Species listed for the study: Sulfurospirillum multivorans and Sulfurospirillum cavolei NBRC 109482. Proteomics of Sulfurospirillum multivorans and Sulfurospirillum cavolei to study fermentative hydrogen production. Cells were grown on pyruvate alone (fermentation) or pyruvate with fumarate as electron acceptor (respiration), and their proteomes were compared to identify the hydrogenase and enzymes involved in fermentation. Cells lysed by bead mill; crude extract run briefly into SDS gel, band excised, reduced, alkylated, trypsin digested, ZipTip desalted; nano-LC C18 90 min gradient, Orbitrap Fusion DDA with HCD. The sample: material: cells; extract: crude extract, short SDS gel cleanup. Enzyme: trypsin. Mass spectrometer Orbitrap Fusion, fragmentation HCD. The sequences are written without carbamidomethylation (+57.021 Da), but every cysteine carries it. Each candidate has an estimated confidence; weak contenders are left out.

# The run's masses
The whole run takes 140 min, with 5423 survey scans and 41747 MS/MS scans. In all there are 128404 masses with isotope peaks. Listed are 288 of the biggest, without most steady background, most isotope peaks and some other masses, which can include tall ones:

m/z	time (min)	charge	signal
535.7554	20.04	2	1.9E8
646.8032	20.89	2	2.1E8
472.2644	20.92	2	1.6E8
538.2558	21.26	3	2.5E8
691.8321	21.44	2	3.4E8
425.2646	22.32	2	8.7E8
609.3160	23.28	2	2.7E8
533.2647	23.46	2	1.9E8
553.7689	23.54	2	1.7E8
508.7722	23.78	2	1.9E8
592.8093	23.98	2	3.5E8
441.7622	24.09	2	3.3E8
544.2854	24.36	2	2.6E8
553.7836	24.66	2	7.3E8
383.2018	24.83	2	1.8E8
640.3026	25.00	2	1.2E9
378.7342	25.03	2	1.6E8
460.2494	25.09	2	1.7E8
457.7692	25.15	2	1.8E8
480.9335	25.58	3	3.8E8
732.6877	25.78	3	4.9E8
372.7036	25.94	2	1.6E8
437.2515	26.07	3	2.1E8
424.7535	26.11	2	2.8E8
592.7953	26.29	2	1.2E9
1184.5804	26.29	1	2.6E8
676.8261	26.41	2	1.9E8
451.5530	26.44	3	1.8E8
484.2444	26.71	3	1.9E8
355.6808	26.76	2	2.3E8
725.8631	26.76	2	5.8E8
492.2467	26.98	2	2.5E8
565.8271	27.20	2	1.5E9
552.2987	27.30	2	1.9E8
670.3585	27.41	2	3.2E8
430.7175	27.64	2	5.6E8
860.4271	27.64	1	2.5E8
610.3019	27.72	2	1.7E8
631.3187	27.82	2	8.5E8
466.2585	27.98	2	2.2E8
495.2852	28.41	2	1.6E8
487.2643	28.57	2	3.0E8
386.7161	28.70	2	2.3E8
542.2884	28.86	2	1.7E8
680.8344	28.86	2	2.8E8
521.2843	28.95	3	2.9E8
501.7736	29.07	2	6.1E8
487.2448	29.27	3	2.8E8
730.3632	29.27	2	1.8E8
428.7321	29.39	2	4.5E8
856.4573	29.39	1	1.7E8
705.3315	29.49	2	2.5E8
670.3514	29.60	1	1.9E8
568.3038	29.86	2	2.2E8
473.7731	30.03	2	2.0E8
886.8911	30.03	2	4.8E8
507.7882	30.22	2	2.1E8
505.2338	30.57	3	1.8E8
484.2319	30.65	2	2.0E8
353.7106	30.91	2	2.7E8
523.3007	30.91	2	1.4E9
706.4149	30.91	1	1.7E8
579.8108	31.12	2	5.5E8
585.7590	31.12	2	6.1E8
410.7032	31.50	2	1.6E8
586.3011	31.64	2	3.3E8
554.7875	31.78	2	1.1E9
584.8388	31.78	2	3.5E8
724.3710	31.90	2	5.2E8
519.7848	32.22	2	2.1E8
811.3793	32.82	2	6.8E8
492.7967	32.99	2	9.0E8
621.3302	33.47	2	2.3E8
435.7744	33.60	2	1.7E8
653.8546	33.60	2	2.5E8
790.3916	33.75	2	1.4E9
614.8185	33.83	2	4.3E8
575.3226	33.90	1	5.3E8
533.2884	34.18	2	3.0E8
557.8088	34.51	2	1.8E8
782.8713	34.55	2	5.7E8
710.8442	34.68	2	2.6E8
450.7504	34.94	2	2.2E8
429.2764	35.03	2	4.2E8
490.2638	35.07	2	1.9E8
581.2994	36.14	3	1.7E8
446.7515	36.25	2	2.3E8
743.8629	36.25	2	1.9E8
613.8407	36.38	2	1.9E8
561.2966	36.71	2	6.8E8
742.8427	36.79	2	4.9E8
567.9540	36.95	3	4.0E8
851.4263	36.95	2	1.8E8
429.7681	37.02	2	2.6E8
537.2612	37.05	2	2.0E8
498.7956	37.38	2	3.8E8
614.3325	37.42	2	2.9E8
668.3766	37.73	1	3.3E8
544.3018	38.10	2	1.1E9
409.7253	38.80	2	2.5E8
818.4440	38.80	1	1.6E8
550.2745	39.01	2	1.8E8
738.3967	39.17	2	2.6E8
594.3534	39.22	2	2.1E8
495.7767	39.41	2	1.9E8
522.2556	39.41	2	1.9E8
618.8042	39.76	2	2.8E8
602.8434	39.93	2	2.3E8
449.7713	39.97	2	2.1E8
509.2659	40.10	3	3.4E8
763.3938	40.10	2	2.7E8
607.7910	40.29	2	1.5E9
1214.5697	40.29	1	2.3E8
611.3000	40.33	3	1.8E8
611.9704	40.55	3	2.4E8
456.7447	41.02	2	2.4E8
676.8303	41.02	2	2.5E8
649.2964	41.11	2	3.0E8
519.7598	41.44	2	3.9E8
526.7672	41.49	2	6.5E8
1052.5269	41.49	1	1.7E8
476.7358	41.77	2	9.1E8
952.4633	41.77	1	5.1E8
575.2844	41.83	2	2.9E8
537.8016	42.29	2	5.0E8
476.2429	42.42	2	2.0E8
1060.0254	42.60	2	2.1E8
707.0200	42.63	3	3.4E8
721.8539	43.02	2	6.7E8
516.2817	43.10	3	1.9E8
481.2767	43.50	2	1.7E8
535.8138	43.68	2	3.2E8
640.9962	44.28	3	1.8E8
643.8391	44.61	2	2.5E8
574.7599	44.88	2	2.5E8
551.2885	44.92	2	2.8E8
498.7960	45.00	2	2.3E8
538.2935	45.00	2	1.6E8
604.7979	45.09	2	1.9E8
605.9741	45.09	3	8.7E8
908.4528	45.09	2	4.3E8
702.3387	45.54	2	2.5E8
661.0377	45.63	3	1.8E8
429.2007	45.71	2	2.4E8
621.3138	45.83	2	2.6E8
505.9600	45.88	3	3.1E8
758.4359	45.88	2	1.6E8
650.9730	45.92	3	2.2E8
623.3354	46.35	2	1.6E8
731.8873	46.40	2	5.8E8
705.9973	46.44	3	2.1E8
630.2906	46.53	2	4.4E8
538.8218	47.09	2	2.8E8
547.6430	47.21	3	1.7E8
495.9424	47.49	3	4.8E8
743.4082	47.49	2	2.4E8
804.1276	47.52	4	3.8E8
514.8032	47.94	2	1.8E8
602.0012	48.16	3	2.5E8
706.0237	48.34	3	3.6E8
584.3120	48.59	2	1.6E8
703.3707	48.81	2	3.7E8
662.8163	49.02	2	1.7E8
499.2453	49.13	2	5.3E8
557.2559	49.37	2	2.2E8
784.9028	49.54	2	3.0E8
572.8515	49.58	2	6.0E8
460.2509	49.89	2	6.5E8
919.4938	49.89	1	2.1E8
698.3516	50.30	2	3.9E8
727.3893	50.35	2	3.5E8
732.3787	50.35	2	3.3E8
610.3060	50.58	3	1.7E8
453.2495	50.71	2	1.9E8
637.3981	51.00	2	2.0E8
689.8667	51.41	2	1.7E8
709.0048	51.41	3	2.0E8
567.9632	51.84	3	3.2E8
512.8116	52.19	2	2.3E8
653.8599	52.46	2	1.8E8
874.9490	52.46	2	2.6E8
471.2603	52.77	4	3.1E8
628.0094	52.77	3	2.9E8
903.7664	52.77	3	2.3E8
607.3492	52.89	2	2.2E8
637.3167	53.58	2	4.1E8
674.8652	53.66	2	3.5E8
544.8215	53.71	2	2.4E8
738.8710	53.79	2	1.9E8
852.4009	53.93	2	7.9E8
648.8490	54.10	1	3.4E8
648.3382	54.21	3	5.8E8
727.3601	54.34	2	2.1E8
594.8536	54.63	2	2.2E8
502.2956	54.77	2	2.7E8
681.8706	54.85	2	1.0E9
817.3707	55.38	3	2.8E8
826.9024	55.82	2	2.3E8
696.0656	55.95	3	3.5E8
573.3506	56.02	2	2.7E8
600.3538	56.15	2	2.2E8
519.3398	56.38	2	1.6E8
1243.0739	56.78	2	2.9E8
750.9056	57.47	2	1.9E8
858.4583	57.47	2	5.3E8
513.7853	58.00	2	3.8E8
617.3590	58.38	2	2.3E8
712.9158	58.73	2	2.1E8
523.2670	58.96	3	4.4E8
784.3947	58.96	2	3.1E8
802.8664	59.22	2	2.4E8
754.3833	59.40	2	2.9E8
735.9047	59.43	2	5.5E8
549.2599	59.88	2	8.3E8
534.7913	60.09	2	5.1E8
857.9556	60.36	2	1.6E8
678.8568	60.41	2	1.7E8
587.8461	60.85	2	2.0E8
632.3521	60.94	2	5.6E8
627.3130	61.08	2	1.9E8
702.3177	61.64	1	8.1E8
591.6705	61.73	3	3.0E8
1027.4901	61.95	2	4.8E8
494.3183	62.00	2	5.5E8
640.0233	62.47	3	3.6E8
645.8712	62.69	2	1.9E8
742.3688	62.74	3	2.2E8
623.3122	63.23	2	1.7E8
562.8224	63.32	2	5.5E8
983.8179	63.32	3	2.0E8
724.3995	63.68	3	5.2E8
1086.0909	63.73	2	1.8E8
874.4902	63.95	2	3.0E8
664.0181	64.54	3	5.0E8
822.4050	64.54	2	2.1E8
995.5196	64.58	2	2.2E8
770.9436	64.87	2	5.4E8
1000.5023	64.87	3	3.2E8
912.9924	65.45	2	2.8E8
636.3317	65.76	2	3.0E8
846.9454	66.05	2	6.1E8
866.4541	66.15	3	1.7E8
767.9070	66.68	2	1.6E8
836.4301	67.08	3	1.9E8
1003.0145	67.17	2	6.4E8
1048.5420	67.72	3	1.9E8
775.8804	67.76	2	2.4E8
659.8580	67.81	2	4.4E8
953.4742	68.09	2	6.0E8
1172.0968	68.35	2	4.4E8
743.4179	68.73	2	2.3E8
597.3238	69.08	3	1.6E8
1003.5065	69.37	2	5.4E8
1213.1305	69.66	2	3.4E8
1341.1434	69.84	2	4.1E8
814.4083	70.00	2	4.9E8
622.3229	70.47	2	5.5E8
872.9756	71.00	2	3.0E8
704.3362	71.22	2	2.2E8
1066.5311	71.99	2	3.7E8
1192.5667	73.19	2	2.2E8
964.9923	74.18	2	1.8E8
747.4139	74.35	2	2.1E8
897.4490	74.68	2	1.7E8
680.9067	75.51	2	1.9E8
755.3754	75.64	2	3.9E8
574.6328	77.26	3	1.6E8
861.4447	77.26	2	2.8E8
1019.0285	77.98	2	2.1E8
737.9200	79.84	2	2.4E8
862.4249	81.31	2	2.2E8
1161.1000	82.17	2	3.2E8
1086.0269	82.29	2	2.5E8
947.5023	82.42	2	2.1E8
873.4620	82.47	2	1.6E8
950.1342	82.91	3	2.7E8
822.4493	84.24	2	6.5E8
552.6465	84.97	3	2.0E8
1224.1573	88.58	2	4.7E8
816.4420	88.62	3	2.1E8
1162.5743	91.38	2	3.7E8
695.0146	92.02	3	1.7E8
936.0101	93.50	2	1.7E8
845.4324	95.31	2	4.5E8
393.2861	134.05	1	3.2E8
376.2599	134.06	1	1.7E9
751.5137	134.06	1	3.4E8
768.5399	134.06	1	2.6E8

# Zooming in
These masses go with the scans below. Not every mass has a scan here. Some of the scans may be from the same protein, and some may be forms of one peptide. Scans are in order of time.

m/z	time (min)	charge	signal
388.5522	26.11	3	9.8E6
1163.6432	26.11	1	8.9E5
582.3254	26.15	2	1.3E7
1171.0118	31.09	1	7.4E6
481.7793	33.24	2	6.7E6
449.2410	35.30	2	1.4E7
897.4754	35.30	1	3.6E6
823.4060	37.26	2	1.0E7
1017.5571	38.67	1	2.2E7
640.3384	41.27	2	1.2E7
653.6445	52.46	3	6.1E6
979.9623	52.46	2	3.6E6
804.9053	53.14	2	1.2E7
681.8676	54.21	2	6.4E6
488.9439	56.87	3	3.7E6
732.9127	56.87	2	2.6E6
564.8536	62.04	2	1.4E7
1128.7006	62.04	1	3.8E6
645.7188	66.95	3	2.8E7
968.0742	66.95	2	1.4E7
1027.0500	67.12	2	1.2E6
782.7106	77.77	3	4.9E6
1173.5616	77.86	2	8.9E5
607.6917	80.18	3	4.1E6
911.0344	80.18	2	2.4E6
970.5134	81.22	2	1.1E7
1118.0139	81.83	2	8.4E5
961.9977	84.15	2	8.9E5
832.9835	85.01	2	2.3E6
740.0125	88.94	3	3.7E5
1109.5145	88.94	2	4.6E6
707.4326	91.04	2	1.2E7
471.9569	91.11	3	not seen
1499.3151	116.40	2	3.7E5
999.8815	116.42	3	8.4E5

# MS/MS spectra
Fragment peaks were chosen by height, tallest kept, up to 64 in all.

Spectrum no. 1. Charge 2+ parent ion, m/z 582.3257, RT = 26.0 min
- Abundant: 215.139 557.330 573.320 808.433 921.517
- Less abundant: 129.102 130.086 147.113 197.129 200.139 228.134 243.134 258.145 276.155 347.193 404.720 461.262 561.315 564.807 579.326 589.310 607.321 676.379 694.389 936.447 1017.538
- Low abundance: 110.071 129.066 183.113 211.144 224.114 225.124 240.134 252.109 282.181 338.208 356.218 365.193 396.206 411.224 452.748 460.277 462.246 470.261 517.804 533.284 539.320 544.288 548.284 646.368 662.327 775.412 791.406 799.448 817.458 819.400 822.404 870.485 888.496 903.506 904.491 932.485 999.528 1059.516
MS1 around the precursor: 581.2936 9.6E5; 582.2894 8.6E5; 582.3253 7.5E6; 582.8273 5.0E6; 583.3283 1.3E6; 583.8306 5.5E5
Peptide candidates:
- EIINHPLAEK - 99%
Protein: branched-chain-amino-acid transaminase (dat, A0AA86DXV7)
Labelled peaks: 110.071 is imm H, 129.102 is y1-H2O, 130.086 is y1-NH3, 147.113 is y1, 200.139 is internal-IN-CO, 211.144 is internal-PL, 215.139 is a2, 224.114 is internal-NH-CO, 225.124 is b2-H2O, 228.134 is internal-IN, 243.134 is b2, 252.109 is internal-NH, 258.145 is y2-H2O, 276.155 is y2, 282.181 is internal-PLA, 338.208 is b3-H2O, 347.193 is y3, 356.218 is b3, 365.193 is internal-INH, 396.206 is y7-NH3++, 404.720 is y7++, 411.224 is internal-PLAE, 452.748 is y8-NH3++, 460.277 is y4, 461.262 is y8++, 462.246 is internal-INHP, 470.261 is b4, 517.804 is y9++, 539.320 is y5-H2O, 557.330 is y5, 573.320 is parent-H2O++, 579.326 is a5, 589.310 is b5-H2O, 607.321 is b5, 676.379 is y6-H2O, 694.389 is y6, 791.406 is y7-NH3, 799.448 is b7-H2O, 808.433 is y7, 817.458 is b7, 870.485 is b8-H2O, 888.496 is b8, 903.506 is y8-H2O, 904.491 is y8-NH3, 921.517 is y8, 999.528 is b9-H2O, 1017.538 is b9

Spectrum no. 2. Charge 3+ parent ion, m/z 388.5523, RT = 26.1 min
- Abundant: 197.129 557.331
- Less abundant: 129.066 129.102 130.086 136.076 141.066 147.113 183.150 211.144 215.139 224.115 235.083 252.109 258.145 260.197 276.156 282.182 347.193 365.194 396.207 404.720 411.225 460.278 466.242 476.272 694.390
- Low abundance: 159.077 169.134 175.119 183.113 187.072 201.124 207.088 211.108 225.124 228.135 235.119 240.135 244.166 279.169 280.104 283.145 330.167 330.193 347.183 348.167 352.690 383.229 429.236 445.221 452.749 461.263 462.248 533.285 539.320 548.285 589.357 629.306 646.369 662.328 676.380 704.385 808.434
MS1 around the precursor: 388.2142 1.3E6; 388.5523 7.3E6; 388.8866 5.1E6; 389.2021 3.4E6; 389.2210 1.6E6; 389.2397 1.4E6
Same neutral mass as scan 1, in a different charge state and at about the same time. The peaks in common include that scan's y2, y3, y4, y5, y6, y7, y7++ and y8++.
Peptide candidates:
- EIINHPLAEK - 99%
Protein: branched-chain-amino-acid transaminase (dat, A0AA86DXV7)
Labelled peaks: 129.102 is y1-H2O, 130.086 is y1-NH3, 147.113 is y1, 183.150 is internal-PL-CO, 211.144 is internal-PL, 215.139 is a2, 224.115 is internal-NH-CO, 225.124 is b2-H2O, 228.135 is internal-IN, 235.119 is internal-HP, 252.109 is internal-NH, 258.145 is y2-H2O, 276.156 is y2, 279.169 is y5++, 282.182 is internal-PLA, 330.167 is y3-NH3, 347.193 is y3, 352.690 is b6++, 365.194 is internal-INH, 396.207 is y7-NH3++, 404.720 is y7++, 411.225 is internal-PLAE, 452.749 is y8-NH3++, 460.278 is y4, 461.263 is y8++, 462.248 is internal-INHP, 539.320 is y5-H2O, 557.331 is y5, 676.380 is y6-H2O, 694.390 is y6, 808.434 is y7

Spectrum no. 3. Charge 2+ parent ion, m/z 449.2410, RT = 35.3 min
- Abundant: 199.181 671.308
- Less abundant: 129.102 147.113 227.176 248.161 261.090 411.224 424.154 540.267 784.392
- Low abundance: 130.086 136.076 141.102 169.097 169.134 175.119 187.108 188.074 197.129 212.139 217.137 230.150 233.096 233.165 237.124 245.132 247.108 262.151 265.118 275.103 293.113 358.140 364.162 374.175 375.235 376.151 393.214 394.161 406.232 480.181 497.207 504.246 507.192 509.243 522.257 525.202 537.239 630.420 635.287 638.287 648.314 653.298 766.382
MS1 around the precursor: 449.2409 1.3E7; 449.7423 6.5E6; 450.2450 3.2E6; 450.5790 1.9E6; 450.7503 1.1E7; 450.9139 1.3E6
Peptide candidates:
- LLMEYTK - 99%
Protein: branched-chain-amino-acid transaminase (dat, A0AA86DXV7)
Labelled peaks: 129.102 is y1-H2O, 130.086 is y1-NH3, 136.076 is imm Y, 147.113 is y1, 199.181 is a2, 217.137 is internal-LM-CO, 227.176 is b2, 230.150 is y2-H2O, 233.096 is internal-ME-CO, 237.124 is internal-YT-CO, 245.132 is internal-LM, 247.108 is internal-YT-H2O, 248.161 is y2, 261.090 is internal-ME, 265.118 is internal-YT, 275.103 is internal-EY-H2O, 293.113 is internal-EY, 374.175 is internal-LME, 376.151 is internal-EYT-H2O, 393.214 is y3-H2O, 394.161 is internal-EYT, 411.224 is y3, 424.154 is internal-MEY, 522.257 is y4-H2O, 525.202 is internal-MEYT, 537.239 is internal-LMEY, 540.267 is y4, 653.298 is y5-H2O, 671.308 is y5, 766.382 is y6-H2O, 784.392 is y6

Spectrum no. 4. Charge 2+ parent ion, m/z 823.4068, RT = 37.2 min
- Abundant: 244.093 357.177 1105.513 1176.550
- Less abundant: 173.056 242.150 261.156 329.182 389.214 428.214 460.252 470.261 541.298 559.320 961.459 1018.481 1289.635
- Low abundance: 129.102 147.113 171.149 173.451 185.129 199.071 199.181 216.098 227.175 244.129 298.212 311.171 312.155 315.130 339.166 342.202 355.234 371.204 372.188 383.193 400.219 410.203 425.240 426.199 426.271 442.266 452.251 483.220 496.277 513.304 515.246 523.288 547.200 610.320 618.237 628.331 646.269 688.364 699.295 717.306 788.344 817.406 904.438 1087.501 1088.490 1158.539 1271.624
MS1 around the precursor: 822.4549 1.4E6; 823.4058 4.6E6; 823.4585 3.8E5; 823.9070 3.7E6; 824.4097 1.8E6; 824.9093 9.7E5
Peptide candidates:
- DGALLASGGSEEVAQNK - 99%
Protein: Lipopolysaccharide export system ATP-binding protein LptB (lptB, A0AA86DZS0)
Labelled peaks: 129.102 is y1-H2O, 147.113 is y1, 173.056 is b2, 185.129 is internal-AL, 199.181 is internal-LL-CO, 216.098 is a3, 227.175 is internal-LL, 242.150 is internal-GAL, 244.093 is b3, 244.129 is y2-NH3, 261.156 is y2, 298.212 is internal-ALL, 329.182 is a4, 339.166 is b4-H2O, 355.234 is internal-GALL, 357.177 is b4, 371.204 is y3-H2O, 372.188 is y3-NH3, 389.214 is y3, 428.214 is internal-EVAQ, 442.266 is a5, 452.251 is b5-H2O, 460.252 is y4, 470.261 is b5, 513.304 is a6, 523.288 is b6-H2O, 541.298 is b6, 559.320 is y5, 610.320 is b7-H2O, 628.331 is b7, 688.364 is y6, 817.406 is y7, 904.438 is y8, 961.459 is y9, 1018.481 is y10, 1088.490 is y11-NH3, 1105.513 is y11, 1158.539 is y12-H2O, 1176.550 is y12, 1271.624 is y13-H2O, 1289.635 is y13

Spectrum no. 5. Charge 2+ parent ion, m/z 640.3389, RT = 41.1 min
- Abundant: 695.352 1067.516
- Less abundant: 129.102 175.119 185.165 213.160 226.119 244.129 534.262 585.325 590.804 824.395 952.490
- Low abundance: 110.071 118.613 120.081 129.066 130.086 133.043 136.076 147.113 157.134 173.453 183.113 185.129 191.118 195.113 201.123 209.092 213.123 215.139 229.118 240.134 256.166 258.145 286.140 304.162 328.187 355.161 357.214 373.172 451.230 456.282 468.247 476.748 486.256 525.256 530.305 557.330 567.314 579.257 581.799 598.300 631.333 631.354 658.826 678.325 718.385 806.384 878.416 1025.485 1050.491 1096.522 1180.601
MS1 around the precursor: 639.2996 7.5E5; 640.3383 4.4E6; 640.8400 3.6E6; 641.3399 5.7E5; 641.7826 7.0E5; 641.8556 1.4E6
Peptide candidates:
- VIDKEPFFER - 99%
Protein: branched-chain-amino-acid transaminase (dat, A0AA86DXV7)
Labelled peaks: 120.081 is imm F, 175.119 is y1, 185.165 is a2, 201.123 is internal-ID-CO, 213.160 is b2, 229.118 is internal-ID, 240.134 is internal-KE-H2O, 244.129 is internal-DK, 258.145 is internal-KE, 304.162 is y2, 328.187 is b3, 355.161 is internal-DKE-H2O, 357.214 is internal-IDK, 373.172 is internal-DKE, 451.230 is y3, 456.282 is b4, 476.748 is y7++, 486.256 is internal-IDKE, 525.256 is y8-H2O++, 534.262 is y8++, 557.330 is a5, 567.314 is b5-H2O, 581.799 is y9-H2O++, 585.325 is b5, 590.804 is y9++, 598.300 is y4, 631.333 is parent-H2O++, 678.325 is y5-NH3, 695.352 is y5, 806.384 is y6-H2O, 824.395 is y6, 952.490 is y7, 1050.491 is y8-NH3, 1067.516 is y8, 1180.601 is y9
Probably mixed in: ALAFCSTGNIAR (2+), giving 185.129 is b2, 256.166 is b3, 530.305 is y5, 631.354 is y6, 718.385 is y7, 878.416 is y8, 1025.485 is y9, 1096.522 is y10

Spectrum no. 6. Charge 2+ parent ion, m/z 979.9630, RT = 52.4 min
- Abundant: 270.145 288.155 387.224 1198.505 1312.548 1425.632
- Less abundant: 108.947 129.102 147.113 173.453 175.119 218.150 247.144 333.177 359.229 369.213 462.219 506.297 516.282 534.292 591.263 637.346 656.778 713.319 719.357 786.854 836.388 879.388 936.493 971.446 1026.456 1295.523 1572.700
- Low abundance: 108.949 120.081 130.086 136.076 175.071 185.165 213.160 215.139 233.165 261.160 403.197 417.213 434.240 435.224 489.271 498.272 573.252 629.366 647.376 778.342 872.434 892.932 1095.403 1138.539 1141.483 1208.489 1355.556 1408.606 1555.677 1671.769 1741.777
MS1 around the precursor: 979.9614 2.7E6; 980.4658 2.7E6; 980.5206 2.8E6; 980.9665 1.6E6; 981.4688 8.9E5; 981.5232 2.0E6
Peptide candidates:
- SSIVFLNGDFCKEEDAK - 99%
Protein: branched-chain-amino-acid transaminase (dat, A0AA86DXV7)
Labelled peaks: 120.081 is imm F, 129.102 is y1-H2O, 130.086 is y1-NH3, 147.113 is y1, 175.071 is b2, 185.165 is internal-IV-CO, 213.160 is internal-IV, 218.150 is y2, 233.165 is internal-FL-CO, 247.144 is internal-VF, 261.160 is internal-FL, 270.145 is b3-H2O, 288.155 is b3, 333.177 is y3, 359.229 is a4, 369.213 is b4-H2O, 387.224 is b4, 462.219 is y4, 506.297 is a5, 516.282 is b5-H2O, 534.292 is b5, 573.252 is y5-H2O, 591.263 is y5, 629.366 is b6-H2O, 647.376 is b6, 656.778 is y11++, 713.319 is y12++, 719.357 is y6, 778.342 is y13-NH3++, 786.854 is y13++, 836.388 is y14++, 879.388 is y7, 892.932 is y15++, 971.446 is parent-NH3++, 1026.456 is y8, 1141.483 is y9, 1198.505 is y10, 1295.523 is y11-NH3, 1312.548 is y11, 1408.606 is y12-NH3, 1425.632 is y12, 1555.677 is y13-NH3, 1572.700 is y13, 1671.769 is y14, 1741.777 is b15

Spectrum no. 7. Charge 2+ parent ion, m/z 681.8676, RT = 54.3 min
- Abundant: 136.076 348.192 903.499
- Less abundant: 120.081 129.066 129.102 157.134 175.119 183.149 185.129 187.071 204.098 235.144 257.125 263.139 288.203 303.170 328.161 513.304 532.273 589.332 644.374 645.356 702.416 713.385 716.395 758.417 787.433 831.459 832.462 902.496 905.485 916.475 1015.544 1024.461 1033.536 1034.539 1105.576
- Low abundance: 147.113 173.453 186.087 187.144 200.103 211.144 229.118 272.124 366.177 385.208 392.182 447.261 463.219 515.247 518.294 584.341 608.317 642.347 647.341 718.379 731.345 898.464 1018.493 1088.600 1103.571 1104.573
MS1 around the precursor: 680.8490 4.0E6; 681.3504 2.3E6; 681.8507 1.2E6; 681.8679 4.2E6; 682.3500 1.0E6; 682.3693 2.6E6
Peptide candidates:
- ALYVEAALKEANA - 99%
Protein: branched-chain-amino-acid transaminase (dat, A0AA86DXV7)
Labelled peaks: 136.076 is imm Y, 157.134 is a2, 185.129 is b2, 186.087 is y2-H2O, 187.071 is y2-NH3, 204.098 is y2, 229.118 is internal-VE, 235.144 is internal-YV-CO, 263.139 is internal-YV, 272.124 is internal-EAA, 348.192 is b3, 385.208 is internal-EAAL, 392.182 is internal-YVE, 447.261 is b4, 463.219 is internal-YVEA, 515.247 is y5-NH3, 532.273 is y5, 645.356 is y6, 647.341 is b6, 716.395 is y7, 718.379 is b7, 787.433 is y8, 831.459 is b8, 898.464 is y9-H2O, 916.475 is y9, 1015.544 is y10, 1088.600 is b10
Probably mixed in: GAQAMAEIATELR (2+), giving 129.066 is b2, 175.119 is y1, 257.125 is b3, 288.203 is y2, 328.161 is b4, 518.294 is y4, 589.332 is y5, 702.416 is y6, 902.496 is y8, 1033.536 is y9, 1104.573 is y10

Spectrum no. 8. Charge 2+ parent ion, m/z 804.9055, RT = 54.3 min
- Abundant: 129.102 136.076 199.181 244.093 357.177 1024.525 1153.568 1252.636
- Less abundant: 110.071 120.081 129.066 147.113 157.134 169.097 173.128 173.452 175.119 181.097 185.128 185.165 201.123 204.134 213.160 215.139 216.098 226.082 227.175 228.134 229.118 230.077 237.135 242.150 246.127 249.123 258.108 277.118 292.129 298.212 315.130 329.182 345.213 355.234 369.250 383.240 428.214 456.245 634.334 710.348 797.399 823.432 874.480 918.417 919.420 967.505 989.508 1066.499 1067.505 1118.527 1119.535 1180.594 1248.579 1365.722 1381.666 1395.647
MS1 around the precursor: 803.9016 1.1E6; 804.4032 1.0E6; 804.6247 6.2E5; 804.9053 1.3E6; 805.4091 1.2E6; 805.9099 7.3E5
Peptide candidates:
- NEIVEGGIYMQVTR - 99%
Protein: branched-chain-amino-acid transaminase (dat, A0AA86DXV7)
Labelled peaks: 136.076 is imm Y, 175.119 is y1, 216.098 is a2, 226.082 is b2-H2O, 228.134 is internal-GGI, 244.093 is b2, 329.182 is a3, 357.177 is b3, 456.245 is b4, 634.334 is y5, 797.399 is y6, 967.505 is y8, 1024.525 is y9, 1153.568 is y10, 1252.636 is y11, 1365.722 is y12

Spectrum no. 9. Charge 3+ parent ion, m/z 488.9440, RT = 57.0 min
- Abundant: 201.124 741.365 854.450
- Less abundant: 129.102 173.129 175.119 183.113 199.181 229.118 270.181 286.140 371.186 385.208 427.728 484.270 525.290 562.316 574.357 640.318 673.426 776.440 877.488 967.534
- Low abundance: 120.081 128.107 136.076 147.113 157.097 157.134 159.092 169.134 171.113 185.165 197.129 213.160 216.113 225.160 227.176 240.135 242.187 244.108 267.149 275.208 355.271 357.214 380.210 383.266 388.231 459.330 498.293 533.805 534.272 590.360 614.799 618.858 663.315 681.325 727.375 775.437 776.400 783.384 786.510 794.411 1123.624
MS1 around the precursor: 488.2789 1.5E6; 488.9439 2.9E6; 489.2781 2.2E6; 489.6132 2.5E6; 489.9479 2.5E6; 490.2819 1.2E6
Peptide candidates:
- LDIGVLITDHNVR - 99%
Protein: Lipopolysaccharide export system ATP-binding protein LptB (lptB, A0AA86DZS0)
Labelled peaks: 129.102 is internal-GV-CO, 157.097 is internal-GV, 171.113 is internal-IG, 175.119 is y1, 185.165 is internal-VL-CO, 199.181 is internal-LI-CO, 201.124 is a2, 213.160 is internal-VL, 227.176 is internal-LI, 229.118 is b2, 270.181 is internal-IGV, 286.140 is internal-DIG, 371.186 is y6++, 383.266 is internal-IGVL, 385.208 is internal-DIGV, 388.231 is y3, 427.728 is y7++, 484.270 is y8++, 498.293 is b5, 525.290 is y4, 533.805 is y9++, 562.316 is y10++, 618.858 is y11++, 640.318 is y5, 741.365 is y6, 854.450 is y7, 967.534 is y8, 1123.624 is y10
Probably mixed in: EKFFEIVDALKK (3+), giving 147.113 is y1, 275.208 is y2, 459.330 is y4, 574.357 is y5, 673.426 is y6, 681.325 is b5, 786.510 is y7, 794.411 is b6

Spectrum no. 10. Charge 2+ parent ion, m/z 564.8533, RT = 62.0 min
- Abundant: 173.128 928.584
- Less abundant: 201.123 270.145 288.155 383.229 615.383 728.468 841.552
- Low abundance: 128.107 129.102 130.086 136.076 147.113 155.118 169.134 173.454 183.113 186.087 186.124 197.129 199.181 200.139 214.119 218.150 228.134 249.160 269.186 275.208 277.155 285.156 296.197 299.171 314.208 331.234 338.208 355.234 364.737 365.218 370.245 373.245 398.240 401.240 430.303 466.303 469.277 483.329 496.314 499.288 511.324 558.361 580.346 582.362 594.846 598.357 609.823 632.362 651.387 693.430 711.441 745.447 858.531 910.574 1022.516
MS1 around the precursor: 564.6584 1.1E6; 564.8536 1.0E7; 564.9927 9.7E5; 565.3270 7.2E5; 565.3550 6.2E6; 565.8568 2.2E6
Peptide candidates:
- SISLLGQVLAK - 99%
Protein: branched-chain-amino-acid transaminase (dat, A0AA86DXV7)
Labelled peaks: 129.102 is y1-H2O, 130.086 is y1-NH3, 147.113 is y1, 173.128 is a2, 183.113 is b2-H2O, 186.087 is internal-GQ, 200.139 is y2-H2O, 201.123 is b2, 218.150 is y2, 228.134 is internal-QV, 270.145 is b3-H2O, 285.156 is internal-GQV, 288.155 is b3, 299.171 is internal-LGQ, 314.208 is y3-NH3, 331.234 is y3, 364.737 is y7++, 373.245 is a4, 383.229 is b4-H2O, 398.240 is internal-LGQV, 401.240 is b4, 430.303 is y4, 496.314 is b5-H2O, 558.361 is y5, 598.357 is y6-NH3, 615.383 is y6, 711.441 is y7-NH3, 728.468 is y7, 841.552 is y8, 910.574 is y9-H2O, 928.584 is y9

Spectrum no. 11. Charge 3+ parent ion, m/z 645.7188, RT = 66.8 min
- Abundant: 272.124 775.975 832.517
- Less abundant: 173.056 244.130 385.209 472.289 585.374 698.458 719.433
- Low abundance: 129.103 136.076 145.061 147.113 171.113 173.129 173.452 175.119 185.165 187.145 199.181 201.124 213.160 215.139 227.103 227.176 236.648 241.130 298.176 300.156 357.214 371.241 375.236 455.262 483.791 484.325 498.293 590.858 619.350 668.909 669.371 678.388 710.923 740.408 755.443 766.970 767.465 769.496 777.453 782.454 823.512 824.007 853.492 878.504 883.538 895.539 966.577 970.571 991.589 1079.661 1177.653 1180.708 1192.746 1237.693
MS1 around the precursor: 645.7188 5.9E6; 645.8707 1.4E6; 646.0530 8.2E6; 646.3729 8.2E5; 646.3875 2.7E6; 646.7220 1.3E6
Peptide candidates:
- DGVIITRPLSNAILPSIR - 99%
Protein: branched-chain-amino-acid transaminase (dat, A0AA86DXV7)
Labelled peaks: 145.061 is a2, 173.056 is b2, 173.129 is internal-LS-CO, 175.119 is y1, 185.165 is internal-VI-CO, 187.145 is internal-IT-CO, 199.181 is internal-II-CO, 201.124 is internal-LS, 213.160 is internal-VI, 215.139 is internal-IT, 227.176 is internal-II, 236.648 is y4++, 244.130 is a3, 272.124 is b3, 298.176 is internal-PLS, 357.214 is a4, 371.241 is internal-ITR, 375.236 is y3, 385.209 is b4, 455.262 is y4-NH3, 472.289 is y4, 484.325 is internal-IITR, 498.293 is b5, 585.374 is y5, 590.858 is y11++, 619.350 is b12++, 668.909 is y12++, 698.458 is y6, 710.923 is y13-NH3++, 719.433 is y13++, 755.443 is b7, 766.970 is y14-H2O++, 767.465 is y14-NH3++, 769.496 is y7, 775.975 is y14++, 823.512 is y15-H2O++, 824.007 is y15-NH3++, 832.517 is y15++, 883.538 is y8, 970.571 is y9, 1180.708 is y11, 1237.693 is b12

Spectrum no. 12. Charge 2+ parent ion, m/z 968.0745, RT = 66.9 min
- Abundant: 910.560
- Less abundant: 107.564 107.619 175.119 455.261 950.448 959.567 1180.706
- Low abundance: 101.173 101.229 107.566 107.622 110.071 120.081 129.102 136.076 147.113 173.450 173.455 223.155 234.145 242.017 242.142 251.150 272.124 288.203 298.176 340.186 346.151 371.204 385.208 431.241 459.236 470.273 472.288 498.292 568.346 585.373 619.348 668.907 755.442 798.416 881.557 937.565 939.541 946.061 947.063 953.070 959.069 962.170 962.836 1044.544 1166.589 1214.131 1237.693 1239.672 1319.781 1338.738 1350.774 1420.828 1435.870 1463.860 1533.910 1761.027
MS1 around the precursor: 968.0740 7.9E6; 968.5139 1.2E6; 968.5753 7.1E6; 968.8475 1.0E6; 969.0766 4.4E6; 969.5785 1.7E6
Same neutral mass as scan 11, in a different charge state and at about the same time. The peaks in common include scan 11's b7, b12, b12++, y1, y4, y5, y11 and y12++.
Peptide candidates:
- DGVIITRPLSNAILPSIR - 99%
Protein: branched-chain-amino-acid transaminase (dat, A0AA86DXV7)
Labelled peaks: 175.119 is y1, 272.124 is b3, 288.203 is y2, 298.176 is internal-PLS, 385.208 is b4, 455.261 is y4-NH3, 472.288 is y4, 498.292 is b5, 568.346 is y5-NH3, 585.373 is y5, 619.348 is b12++, 668.907 is y12++, 755.442 is b7, 910.560 is y17++, 959.069 is parent-H2O++, 959.567 is parent-NH3++, 1180.706 is y11, 1237.693 is b12, 1319.781 is y12-NH3, 1350.774 is b13, 1420.828 is y13-NH3, 1435.870 is a14, 1463.860 is b14, 1533.910 is y14-NH3, 1761.027 is b17
Probably mixed in: QPHLPLEPDVGFAYVNDEGKLIVHSK (3+), giving 147.113 is y1, 234.145 is y2, 371.204 is y3, 470.273 is y4, 881.557 is y8, 1239.672 is y11, 1338.738 is y12

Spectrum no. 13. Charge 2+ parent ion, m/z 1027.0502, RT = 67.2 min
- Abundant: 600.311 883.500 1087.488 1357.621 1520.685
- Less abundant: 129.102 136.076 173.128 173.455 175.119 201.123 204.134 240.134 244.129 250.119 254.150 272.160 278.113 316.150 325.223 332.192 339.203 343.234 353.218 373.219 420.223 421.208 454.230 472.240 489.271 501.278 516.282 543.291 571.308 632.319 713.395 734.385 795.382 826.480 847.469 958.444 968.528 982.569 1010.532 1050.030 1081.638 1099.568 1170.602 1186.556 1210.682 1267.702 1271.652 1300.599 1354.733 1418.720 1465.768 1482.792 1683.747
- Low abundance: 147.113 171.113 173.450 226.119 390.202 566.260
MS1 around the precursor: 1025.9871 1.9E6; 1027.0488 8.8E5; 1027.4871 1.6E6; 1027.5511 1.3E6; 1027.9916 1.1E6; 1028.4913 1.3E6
Peptide candidates:
- GVSLDVQSGEVVGLLGPNGAGK - 99%
Protein: Lipopolysaccharide export system ATP-binding protein LptB (lptB, A0AA86DZS0)
Labelled peaks: 129.102 is a2, 147.113 is y1, 173.128 is internal-SL-CO, 201.123 is internal-SL, 204.134 is y2, 226.119 is b3-H2O, 244.129 is b3, 316.150 is internal-SLD, 332.192 is y4, 339.203 is b4-H2O, 454.230 is b5-H2O, 472.240 is b5, 543.291 is y6, 571.308 is b6, 600.311 is y7, 713.395 is y8, 826.480 is y9, 883.500 is y10, 982.569 is y11, 1081.638 is y12, 1170.602 is b12, 1210.682 is y13, 1267.702 is y14, 1354.733 is y15, 1465.768 is y16-NH3, 1482.792 is y16
Probably mixed in: IGTVYYGNVEYYMQPTR (2+), giving 171.113 is b2, 175.119 is y1, 272.160 is b3, 373.219 is y3, 501.278 is y4, 632.319 is y5, 795.382 is y6, 958.444 is y7, 1087.488 is y8, 1186.556 is y9, 1300.599 is y10, 1357.621 is y11, 1520.685 is y12, 1683.747 is y13

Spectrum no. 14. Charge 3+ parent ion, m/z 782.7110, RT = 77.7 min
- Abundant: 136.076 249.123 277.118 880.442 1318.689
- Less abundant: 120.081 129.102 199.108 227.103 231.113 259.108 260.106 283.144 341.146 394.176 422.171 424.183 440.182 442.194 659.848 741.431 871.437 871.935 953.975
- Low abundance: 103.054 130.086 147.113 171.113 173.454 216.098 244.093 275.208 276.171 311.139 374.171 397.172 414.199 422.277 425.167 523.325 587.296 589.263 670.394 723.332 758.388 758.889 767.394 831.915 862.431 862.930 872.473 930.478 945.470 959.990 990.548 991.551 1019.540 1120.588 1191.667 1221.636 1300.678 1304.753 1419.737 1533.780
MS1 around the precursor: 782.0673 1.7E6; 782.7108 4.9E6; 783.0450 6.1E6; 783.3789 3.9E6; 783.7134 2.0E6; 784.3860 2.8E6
Peptide candidates:
- EFYFPENTPTTFMAFTFKK - 99%
Protein: branched-chain-amino-acid transaminase (dat, A0AA86DXV7)
Labelled peaks: 120.081 is imm F, 129.102 is y1-H2O, 130.086 is y1-NH3, 136.076 is imm Y, 147.113 is y1, 171.113 is internal-TP-CO, 199.108 is internal-TP, 216.098 is internal-NT, 227.103 is internal-PE, 244.093 is internal-EN, 249.123 is a2, 259.108 is b2-H2O, 275.208 is y2, 276.171 is internal-FK, 277.118 is b2, 283.144 is internal-FY-CO, 311.139 is internal-FY, 341.146 is internal-PEN, 374.171 is internal-FPE, 414.199 is internal-NTPT, 422.171 is b3-H2O, 422.277 is y3, 440.182 is b3, 442.194 is internal-PENT, 523.325 is y4, 659.848 is y11++, 670.394 is y5, 741.431 is y6, 758.388 is y13-H2O++, 758.889 is y13-H2O++ isotope, 767.394 is y13++, 831.915 is y14++, 871.437 is y15-H2O++, 871.935 is y15-NH3++, 872.473 is y7, 880.442 is y15++, 945.470 is y16-NH3++, 953.975 is y16++, 1019.540 is y8, 1120.588 is y9, 1221.636 is y10, 1300.678 is y11-H2O, 1318.689 is y11, 1419.737 is y12, 1533.780 is y13

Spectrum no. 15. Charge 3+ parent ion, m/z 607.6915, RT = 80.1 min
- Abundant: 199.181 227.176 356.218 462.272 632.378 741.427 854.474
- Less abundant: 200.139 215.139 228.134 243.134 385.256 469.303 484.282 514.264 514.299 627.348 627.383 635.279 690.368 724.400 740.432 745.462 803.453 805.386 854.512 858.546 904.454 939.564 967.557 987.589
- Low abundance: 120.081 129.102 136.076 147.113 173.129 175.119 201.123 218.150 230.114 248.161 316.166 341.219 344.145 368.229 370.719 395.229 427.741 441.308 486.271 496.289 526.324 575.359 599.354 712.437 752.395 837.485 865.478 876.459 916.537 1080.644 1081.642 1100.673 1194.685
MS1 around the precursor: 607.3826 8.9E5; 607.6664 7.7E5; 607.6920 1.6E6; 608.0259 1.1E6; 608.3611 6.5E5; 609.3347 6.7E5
Peptide candidates:
- RVEELLNLLNIEPIR - 99%
Protein: Lipopolysaccharide export system ATP-binding protein LptB (lptB, A0AA86DZS0)
Labelled peaks: 120.081 is b2-NH3++, 175.119 is y1, 341.219 is internal-LLN, 368.229 is y3-NH3, 370.719 is b6++, 385.256 is y3, 427.741 is b7++, 484.282 is b8++, 486.271 is a4, 496.289 is y4-H2O, 514.264 is b4, 514.299 is y4, 599.354 is a5, 627.348 is b5, 627.383 is y5, 712.437 is a6, 724.400 is y6-NH3, 740.432 is b6, 741.427 is y6, 837.485 is y7-NH3, 854.474 is b7, 854.512 is y7, 939.564 is a8, 967.557 is b8, 1080.644 is b9, 1081.642 is y9, 1194.685 is b10
Probably mixed in: LLELIGLPFAK (2+), giving 147.113 is y1, 218.150 is y2, 227.176 is b2, 356.218 is b3, 462.272 is y4, 469.303 is b4, 575.359 is y5, 632.378 is y6, 745.462 is y7, 858.546 is y8, 987.589 is y9, 1100.673 is y10

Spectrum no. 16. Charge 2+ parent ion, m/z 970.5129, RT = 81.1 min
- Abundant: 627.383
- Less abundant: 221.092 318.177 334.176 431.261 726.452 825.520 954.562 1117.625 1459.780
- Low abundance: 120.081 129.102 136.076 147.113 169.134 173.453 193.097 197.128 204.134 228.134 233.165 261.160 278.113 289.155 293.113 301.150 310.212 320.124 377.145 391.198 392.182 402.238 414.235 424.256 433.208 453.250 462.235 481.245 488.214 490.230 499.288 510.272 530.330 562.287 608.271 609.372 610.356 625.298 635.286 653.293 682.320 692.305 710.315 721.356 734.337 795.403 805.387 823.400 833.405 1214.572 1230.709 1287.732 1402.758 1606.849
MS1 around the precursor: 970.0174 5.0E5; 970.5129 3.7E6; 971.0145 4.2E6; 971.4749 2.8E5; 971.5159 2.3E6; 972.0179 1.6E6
Peptide candidates:
- GYLFGDGIYEVVPVINGK - 99%
Protein: branched-chain-amino-acid transaminase (dat, A0AA86DXV7)
Labelled peaks: 120.081 is imm F, 129.102 is y1-H2O, 136.076 is imm Y, 147.113 is y1, 169.134 is internal-VP-CO, 193.097 is a2, 197.128 is internal-VP, 204.134 is y2, 221.092 is b2, 228.134 is internal-IN, 233.165 is internal-LF-CO, 261.160 is internal-LF, 293.113 is internal-YE, 301.150 is y3-NH3, 310.212 is internal-PVI, 318.177 is y3, 320.124 is internal-FGD, 334.176 is b3, 377.145 is internal-FGDG, 392.182 is internal-YEV, 414.235 is y4-NH3, 424.256 is internal-PVIN, 431.261 is y4, 433.208 is internal-LFGD, 453.250 is a4, 481.245 is b4, 530.330 is y5, 610.356 is y6-NH3, 625.298 is a6, 627.383 is y6, 635.286 is b6-H2O, 653.293 is b6, 682.320 is a7, 692.305 is b7-H2O, 710.315 is b7, 726.452 is y7, 795.403 is a8, 805.387 is b8-H2O, 823.400 is b8, 825.520 is y8, 954.562 is y9, 1117.625 is y10, 1214.572 is b11, 1230.709 is y11, 1287.732 is y12, 1402.758 is y13, 1459.780 is y14, 1606.849 is y15

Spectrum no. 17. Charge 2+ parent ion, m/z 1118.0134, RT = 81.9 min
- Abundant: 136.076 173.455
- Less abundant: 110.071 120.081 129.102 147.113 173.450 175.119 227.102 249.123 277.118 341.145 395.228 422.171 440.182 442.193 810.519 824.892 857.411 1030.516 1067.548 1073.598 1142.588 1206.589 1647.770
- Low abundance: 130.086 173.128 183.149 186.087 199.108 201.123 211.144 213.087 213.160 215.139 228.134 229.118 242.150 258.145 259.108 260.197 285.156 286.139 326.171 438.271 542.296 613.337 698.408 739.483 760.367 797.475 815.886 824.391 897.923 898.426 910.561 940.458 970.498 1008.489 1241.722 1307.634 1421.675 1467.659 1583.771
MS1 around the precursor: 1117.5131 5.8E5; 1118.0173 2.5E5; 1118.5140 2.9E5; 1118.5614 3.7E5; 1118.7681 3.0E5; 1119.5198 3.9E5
Peptide candidates:
- EFYFPENTPTTFM(+15.99)AFTFK as its M+1 isotope - 99%
Protein: branched-chain-amino-acid transaminase (dat, A0AA86DXV7)
Labelled peaks: 120.081 is imm F, 129.102 is y1-H2O, 130.086 is y1-NH3, 136.076 is imm Y, 147.113 is y1, 249.123 is a2, 259.108 is b2-H2O, 277.118 is b2, 341.145 is internal-PEN, 395.228 is y3, 422.171 is b3-H2O, 440.182 is b3, 442.193 is internal-PENT, 542.296 is y4, 613.337 is y5, 760.367 is y6, 824.391 is y14++, 824.892 is y14++ isotope, 897.923 is y15++, 898.426 is y15++ isotope, 1008.489 is y8, 1142.588 is y10-CH4SO, 1206.589 is y10, 1307.634 is y11, 1421.675 is y12, 1583.771 is y14-CH4SO, 1647.770 is y14

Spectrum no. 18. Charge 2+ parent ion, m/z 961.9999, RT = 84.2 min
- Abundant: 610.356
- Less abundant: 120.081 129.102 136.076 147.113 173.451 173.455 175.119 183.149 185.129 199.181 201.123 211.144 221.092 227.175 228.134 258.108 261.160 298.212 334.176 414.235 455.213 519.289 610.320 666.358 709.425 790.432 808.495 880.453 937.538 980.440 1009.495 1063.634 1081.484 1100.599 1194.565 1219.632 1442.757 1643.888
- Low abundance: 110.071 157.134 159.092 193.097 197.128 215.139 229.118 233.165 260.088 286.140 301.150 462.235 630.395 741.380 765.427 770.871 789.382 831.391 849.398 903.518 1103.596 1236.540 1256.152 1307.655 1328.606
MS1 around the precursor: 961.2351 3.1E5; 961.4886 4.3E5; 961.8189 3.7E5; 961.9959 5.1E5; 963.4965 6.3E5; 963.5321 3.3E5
Relative to scan 16, the neutral mass is about 17.03 Da lighter. Shared peaks include that scan's b2, b3 and y1. Moved by the same mass: that scan's y3 to 301.150, y4 to 414.235, y6 to 610.356, y7 to 709.425, y8 to 808.495.
Peptide candidates:
- GYLFGDGIYEVVPVIN(-17.03)GK - 70%
Protein: branched-chain-amino-acid transaminase (dat, A0AA86DXV7), if the peptide is right
Labelled peaks: 120.081 is imm F, 129.102 is y1-H2O, 136.076 is imm Y, 147.113 is y1, 193.097 is a2, 221.092 is b2, 286.140 is internal-DGI, 301.150 is y3, 334.176 is b3, 414.235 is y4, 610.356 is y6, 709.425 is y7, 808.495 is y8, 937.538 is y9, 1100.599 is y10, 1442.757 is y14

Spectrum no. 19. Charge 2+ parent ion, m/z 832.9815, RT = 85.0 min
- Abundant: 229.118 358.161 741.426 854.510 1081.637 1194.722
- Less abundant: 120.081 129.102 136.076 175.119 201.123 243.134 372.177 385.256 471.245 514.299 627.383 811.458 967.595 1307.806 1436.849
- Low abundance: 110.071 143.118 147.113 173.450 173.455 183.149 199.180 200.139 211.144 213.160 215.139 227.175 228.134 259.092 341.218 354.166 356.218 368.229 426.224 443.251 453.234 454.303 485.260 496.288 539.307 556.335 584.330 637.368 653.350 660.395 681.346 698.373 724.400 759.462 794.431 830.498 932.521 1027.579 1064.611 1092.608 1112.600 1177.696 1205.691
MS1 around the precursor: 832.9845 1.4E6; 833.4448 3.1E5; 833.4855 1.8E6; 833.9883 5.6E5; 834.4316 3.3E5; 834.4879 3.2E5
Relative to scan 15, this peptide measures about 156.10 Da lighter. The peaks in common include that scan's y1, y3, y4, y5, y6, y7 and y9. Shifted by that mass: scan 15's b4 to 358.161 (b3 here), b5 to 471.245 (b4 here), b6 to 584.330 (b5 here), b7 to 698.373 (b6 here), b8 to 811.458 (b7 here).
Peptide candidates:
- VEELLNLLNIEPIR - 99%
Protein: Lipopolysaccharide export system ATP-binding protein LptB (lptB, A0AA86DZS0)
Labelled peaks: 175.119 is y1, 183.149 is internal-PI-CO, 199.180 is internal-LL-CO, 200.139 is internal-LN-CO, 201.123 is a2, 211.144 is internal-PI, 215.139 is internal-EL-CO, 227.175 is internal-LL, 228.134 is internal-LN, 229.118 is b2, 243.134 is internal-EL, 259.092 is internal-EE, 341.218 is internal-LLN, 354.166 is internal-EEL-H2O, 356.218 is internal-ELL, 358.161 is b3, 368.229 is y3-NH3, 372.177 is internal-EEL, 385.256 is y3, 443.251 is a4, 453.234 is b4-H2O, 454.303 is internal-LLNL, 471.245 is b4, 485.260 is internal-EELL, 496.288 is y4-H2O, 514.299 is y4, 556.335 is a5, 584.330 is b5, 627.383 is y5, 681.346 is b6-NH3, 698.373 is b6, 724.400 is y6-NH3, 741.426 is y6, 794.431 is b7-NH3, 811.458 is b7, 854.510 is y7, 967.595 is y8, 1064.611 is y9-NH3, 1081.637 is y9, 1177.696 is y10-NH3, 1194.722 is y10, 1307.806 is y11, 1436.849 is y12

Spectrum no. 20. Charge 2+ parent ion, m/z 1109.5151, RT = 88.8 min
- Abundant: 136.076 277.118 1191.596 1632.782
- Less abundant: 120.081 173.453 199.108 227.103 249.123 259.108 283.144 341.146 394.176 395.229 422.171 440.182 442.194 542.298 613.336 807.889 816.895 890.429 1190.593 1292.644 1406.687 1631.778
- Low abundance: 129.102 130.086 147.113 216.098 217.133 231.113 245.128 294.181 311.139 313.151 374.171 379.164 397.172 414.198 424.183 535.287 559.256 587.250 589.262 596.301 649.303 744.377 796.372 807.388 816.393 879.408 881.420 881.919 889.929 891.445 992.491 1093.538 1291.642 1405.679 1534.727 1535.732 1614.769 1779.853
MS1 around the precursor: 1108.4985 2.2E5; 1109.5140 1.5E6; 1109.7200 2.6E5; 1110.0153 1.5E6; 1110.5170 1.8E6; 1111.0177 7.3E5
Compared with scan 14, the neutral mass is about 128.10 Da lighter. Shared peaks include scan 14's b2, b3 and y1. Shifted by that mass: scan 14's y3 to 294.181 (y2 here), y4 to 395.229 (y3 here), y5 to 542.298 (y4 here), y6 to 613.336 (y5 here), y7 to 744.377 (y6 here).
Peptide candidates:
- EFYFPENTPTTFMAFTFK - 99%
Protein: branched-chain-amino-acid transaminase (dat, A0AA86DXV7)
Labelled peaks: 120.081 is imm F, 129.102 is y1-H2O, 130.086 is y1-NH3, 136.076 is imm Y, 147.113 is y1, 199.108 is internal-TP, 216.098 is internal-NT, 217.133 is internal-FP-CO, 227.103 is internal-PE, 245.128 is internal-FP, 249.123 is a2, 259.108 is b2-H2O, 277.118 is b2, 283.144 is internal-FY-CO, 294.181 is y2, 311.139 is internal-FY, 313.151 is internal-NTP, 341.146 is internal-PEN, 374.171 is internal-FPE, 395.229 is y3, 414.198 is internal-NTPT, 422.171 is b3-H2O, 440.182 is b3, 442.194 is internal-PENT, 542.298 is y4, 559.256 is a4, 587.250 is b4, 613.336 is y5, 649.303 is internal-PTTFMA, 744.377 is y6, 807.388 is y14-H2O++, 816.393 is y14++, 881.420 is y15-NH3++, 881.919 is y15-NH3++ isotope, 889.929 is y15++, 891.445 is y7, 992.491 is y8, 1093.538 is y9, 1190.593 is y10, 1191.596 is y10 isotope, 1291.642 is y11, 1405.679 is y12, 1534.727 is y13, 1535.732 is y13 isotope, 1631.778 is y14

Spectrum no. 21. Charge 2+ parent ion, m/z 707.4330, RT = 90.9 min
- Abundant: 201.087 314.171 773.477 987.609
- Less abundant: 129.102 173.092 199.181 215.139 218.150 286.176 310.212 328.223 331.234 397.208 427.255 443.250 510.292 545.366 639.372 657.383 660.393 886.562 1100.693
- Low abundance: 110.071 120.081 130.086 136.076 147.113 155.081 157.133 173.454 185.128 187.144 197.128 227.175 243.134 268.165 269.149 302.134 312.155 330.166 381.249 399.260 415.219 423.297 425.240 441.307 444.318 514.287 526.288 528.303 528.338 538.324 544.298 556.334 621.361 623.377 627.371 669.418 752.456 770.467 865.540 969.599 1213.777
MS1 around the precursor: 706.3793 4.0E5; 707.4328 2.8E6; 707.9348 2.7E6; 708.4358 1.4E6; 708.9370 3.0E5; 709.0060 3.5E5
Peptide candidates:
- AEIITILDTLIAK - 99%
Protein: branched-chain-amino-acid transaminase (dat, A0AA86DXV7)
Labelled peaks: 129.102 is y1-H2O, 130.086 is y1-NH3, 147.113 is y1, 157.133 is internal-IA-CO, 173.092 is a2, 185.128 is internal-IA, 187.144 is internal-IT-CO, 197.128 is internal-IT-H2O, 199.181 is internal-II-CO, 201.087 is b2, 215.139 is internal-IT, 218.150 is y2, 227.175 is internal-II, 243.134 is internal-EI, 286.176 is a3, 310.212 is internal-IIT-H2O, 312.155 is internal-LDT-H2O, 314.171 is b3, 328.223 is internal-IIT, 330.166 is internal-LDT, 331.234 is y3, 399.260 is a4, 427.255 is b4, 441.307 is internal-IITI, 443.250 is internal-TILD, 444.318 is y4, 510.292 is b5-H2O, 528.303 is b5, 528.338 is y5-NH3, 545.366 is y5, 623.377 is b6-H2O, 660.393 is y6, 773.477 is y7, 886.562 is y8, 969.599 is y9-H2O, 987.609 is y9, 1100.693 is y10, 1213.777 is y11

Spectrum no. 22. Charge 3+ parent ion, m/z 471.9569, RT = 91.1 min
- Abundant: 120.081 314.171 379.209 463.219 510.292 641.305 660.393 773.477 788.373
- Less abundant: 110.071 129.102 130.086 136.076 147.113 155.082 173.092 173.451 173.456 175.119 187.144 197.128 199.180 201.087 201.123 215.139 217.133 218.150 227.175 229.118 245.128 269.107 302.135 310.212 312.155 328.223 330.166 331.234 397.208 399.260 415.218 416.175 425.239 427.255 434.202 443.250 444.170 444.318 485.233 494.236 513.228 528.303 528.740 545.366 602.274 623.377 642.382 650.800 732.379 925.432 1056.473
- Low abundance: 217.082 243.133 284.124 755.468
The same neutral mass as scan 21, at another charge and at about the same time. Shared peaks include scan 21's b5, y1, y2, y3, y4, y5, y6 and y7.
Peptide candidates:
- AEIITILDTLIAK - 99%
Protein: branched-chain-amino-acid transaminase (dat, A0AA86DXV7)
Labelled peaks: 129.102 is y1-H2O, 130.086 is y1-NH3, 147.113 is y1, 173.092 is a2, 201.087 is b2, 201.123 is y2-NH3, 218.150 is y2, 310.212 is internal-IIT-H2O, 312.155 is internal-LDT-H2O, 314.171 is b3, 328.223 is internal-IIT, 330.166 is internal-LDT, 331.234 is y3, 399.260 is a4, 427.255 is b4, 443.250 is internal-TILD, 444.318 is y4, 510.292 is b5-H2O, 528.303 is b5, 545.366 is y5, 623.377 is b6-H2O, 642.382 is y6-H2O, 660.393 is y6, 755.468 is y7-H2O, 773.477 is y7
Probably mixed in: IPFMHFFDGFR (3+), giving 175.119 is y1, 379.209 is y3, 494.236 is y4, 641.305 is y5, 788.373 is y6, 925.432 is y7, 1056.473 is y8

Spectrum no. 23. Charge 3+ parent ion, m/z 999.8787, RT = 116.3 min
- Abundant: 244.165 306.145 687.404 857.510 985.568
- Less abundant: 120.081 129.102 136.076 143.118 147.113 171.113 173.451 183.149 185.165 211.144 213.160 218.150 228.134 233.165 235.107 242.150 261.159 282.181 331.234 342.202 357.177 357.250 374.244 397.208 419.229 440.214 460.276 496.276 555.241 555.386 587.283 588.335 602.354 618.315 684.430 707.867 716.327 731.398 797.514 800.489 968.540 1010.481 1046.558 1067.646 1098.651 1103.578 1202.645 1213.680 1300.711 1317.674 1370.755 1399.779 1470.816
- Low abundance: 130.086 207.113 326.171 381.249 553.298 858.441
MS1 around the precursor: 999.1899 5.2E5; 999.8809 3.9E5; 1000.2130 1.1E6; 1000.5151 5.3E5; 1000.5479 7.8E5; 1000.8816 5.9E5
Peptide candidates:
- FLLLDEPFAGVDPIAVSDIQGIVQELAK - 99%
Protein: Lipopolysaccharide export system ATP-binding protein LptB (lptB, A0AA86DZS0)
Labelled peaks: 120.081 is imm F, 129.102 is y1-H2O, 130.086 is y1-NH3, 143.118 is internal-AV-CO, 147.113 is y1, 171.113 is internal-AV, 183.149 is internal-PI-CO, 185.165 is internal-IV-CO, 211.144 is internal-PI, 213.160 is internal-IV, 218.150 is y2, 228.134 is internal-VQ, 233.165 is a2, 242.150 is internal-IQ, 261.159 is b2, 282.181 is internal-PIA, 326.171 is internal-DPI, 331.234 is y3, 342.202 is internal-LLD, 357.177 is internal-DIQ, 374.244 is b3, 381.249 is internal-PIAV, 397.208 is internal-DPIA, 460.276 is y4, 587.283 is internal-PFAGVD, 588.335 is y5, 602.354 is b5, 687.404 is y6, 731.398 is b6, 800.489 is y7, 857.510 is y8, 968.540 is y9-NH3, 985.568 is y9, 1046.558 is b9, 1098.651 is y10, 1103.578 is b10, 1202.645 is b11, 1213.680 is y11, 1300.711 is y12, 1317.674 is b12, 1399.779 is y13, 1470.816 is y14
Probably mixed in: SFALPENVDVENIEASSENGVLEVVLPK (3+), giving 235.107 is b2, 244.165 is y2, 306.145 is b3, 357.250 is y3, 419.229 is b4, 555.386 is y5, 684.430 is y6, 797.514 is y7, 858.441 is b8, 1067.646 is y10, 1370.755 is y13

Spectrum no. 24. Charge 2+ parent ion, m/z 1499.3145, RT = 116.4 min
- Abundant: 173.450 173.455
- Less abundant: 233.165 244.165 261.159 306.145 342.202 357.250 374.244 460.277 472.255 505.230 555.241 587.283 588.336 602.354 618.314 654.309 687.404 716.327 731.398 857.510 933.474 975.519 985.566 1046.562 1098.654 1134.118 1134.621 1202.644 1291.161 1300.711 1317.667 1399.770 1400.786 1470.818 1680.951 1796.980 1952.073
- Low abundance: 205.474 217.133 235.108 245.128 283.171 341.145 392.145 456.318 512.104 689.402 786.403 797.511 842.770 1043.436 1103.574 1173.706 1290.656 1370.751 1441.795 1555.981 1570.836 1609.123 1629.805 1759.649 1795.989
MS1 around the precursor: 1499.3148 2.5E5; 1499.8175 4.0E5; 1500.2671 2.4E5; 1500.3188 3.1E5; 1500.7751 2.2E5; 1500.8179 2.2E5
Same neutral mass as scan 23, at another charge and at about the same time. Recurring here: scan 23's y5, y6, y8, y9, y10, y12, y13 and y14.
Peptide candidates:
- FLLLDEPFAGVDPIAVSDIQGIVQELAK - 99%
Protein: Lipopolysaccharide export system ATP-binding protein LptB (lptB, A0AA86DZS0)
Labelled peaks: 217.133 is internal-PF-CO, 233.165 is a2, 245.128 is internal-PF, 261.159 is b2, 342.202 is internal-LLD, 374.244 is b3, 460.277 is y4, 472.255 is internal-PFAGV, 587.283 is internal-PFAGVD, 588.336 is y5, 602.354 is b5, 687.404 is y6, 731.398 is b6, 857.510 is y8, 975.519 is b8, 985.566 is y9, 1046.562 is b9, 1098.654 is y10, 1103.574 is b10, 1134.118 is y22++, 1134.621 is y22++ isotope, 1202.644 is b11, 1300.711 is y12, 1317.667 is b12, 1399.770 is y13, 1470.818 is y14, 1680.951 is y16, 1795.989 is y17, 1796.980 is y17 isotope, 1952.073 is y19
Probably mixed in: SFALPENVDVENIEASSENGVLEVVLPK (2+), giving 235.108 is b2, 244.165 is y2, 306.145 is b3, 357.250 is y3, 456.318 is y4, 797.511 is y7, 1370.751 is y13, 1441.795 is y14, 1570.836 is y15

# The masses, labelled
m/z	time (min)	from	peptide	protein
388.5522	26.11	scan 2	EIINHPLAEK	dat
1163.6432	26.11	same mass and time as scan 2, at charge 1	EIINHPLAEK	dat
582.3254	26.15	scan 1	EIINHPLAEK	dat
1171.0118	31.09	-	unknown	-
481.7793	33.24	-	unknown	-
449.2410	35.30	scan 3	LLMEYTK	dat
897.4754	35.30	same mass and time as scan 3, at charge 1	LLMEYTK	dat
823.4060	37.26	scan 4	DGALLASGGSEEVAQNK	lptB
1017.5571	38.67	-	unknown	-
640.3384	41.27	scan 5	VIDKEPFFER	dat
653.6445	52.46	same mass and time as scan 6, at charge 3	SSIVFLNGDFCKEEDAK	dat
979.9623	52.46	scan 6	SSIVFLNGDFCKEEDAK	dat
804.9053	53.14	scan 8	NEIVEGGIYMQVTR	dat
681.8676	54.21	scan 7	ALYVEAALKEANA	dat
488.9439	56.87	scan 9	LDIGVLITDHNVR	lptB
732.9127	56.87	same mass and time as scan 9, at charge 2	LDIGVLITDHNVR	lptB
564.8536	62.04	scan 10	SISLLGQVLAK	dat
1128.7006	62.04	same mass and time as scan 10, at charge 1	SISLLGQVLAK	dat
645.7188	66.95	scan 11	DGVIITRPLSNAILPSIR	dat
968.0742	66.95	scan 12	DGVIITRPLSNAILPSIR	dat
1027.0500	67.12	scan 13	GVSLDVQSGEVVGLLGPNGAGK	lptB
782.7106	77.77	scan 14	EFYFPENTPTTFMAFTFKK	dat
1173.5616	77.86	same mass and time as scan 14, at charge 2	EFYFPENTPTTFMAFTFKK	dat
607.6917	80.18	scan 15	RVEELLNLLNIEPIR	lptB
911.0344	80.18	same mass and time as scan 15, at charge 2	RVEELLNLLNIEPIR	lptB
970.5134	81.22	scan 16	GYLFGDGIYEVVPVINGK	dat
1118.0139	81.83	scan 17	EFYFPENTPTTFM(+15.99)AFTFK as its M+1 isotope	dat
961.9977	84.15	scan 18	GYLFGDGIYEVVPVIN(-17.03)GK (uncertain)	dat, if the peptide is right
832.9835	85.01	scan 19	VEELLNLLNIEPIR	lptB
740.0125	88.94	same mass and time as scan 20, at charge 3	EFYFPENTPTTFMAFTFK	dat
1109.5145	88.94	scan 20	EFYFPENTPTTFMAFTFK	dat
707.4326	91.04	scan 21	AEIITILDTLIAK	dat
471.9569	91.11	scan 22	AEIITILDTLIAK	dat
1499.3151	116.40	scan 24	FLLLDEPFAGVDPIAVSDIQGIVQELAK	lptB
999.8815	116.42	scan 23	FLLLDEPFAGVDPIAVSDIQGIVQELAK	lptB

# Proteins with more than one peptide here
- Scans 1, 2, 3, 5, 6, 7, 8, 10, 11, 12, 14, 16, 17, 20, 21 and 22: 12 peptides of branched-chain-amino-acid transaminase (dat, A0AA86DXV7). These scans cover residues 2-18, 25-52, 69-95, 101-129, 148-158, 190-207, 210-216 and 272-284 of its 284 residues. Scan 18 may belong here too.
- Scans 4, 9, 13, 15, 19, 23 and 24: 6 peptides of Lipopolysaccharide export system ATP-binding protein LptB (lptB, A0AA86DZS0). These scans cover residues 21-42, 116-130, 157-197 and 211-227 of its 240 residues.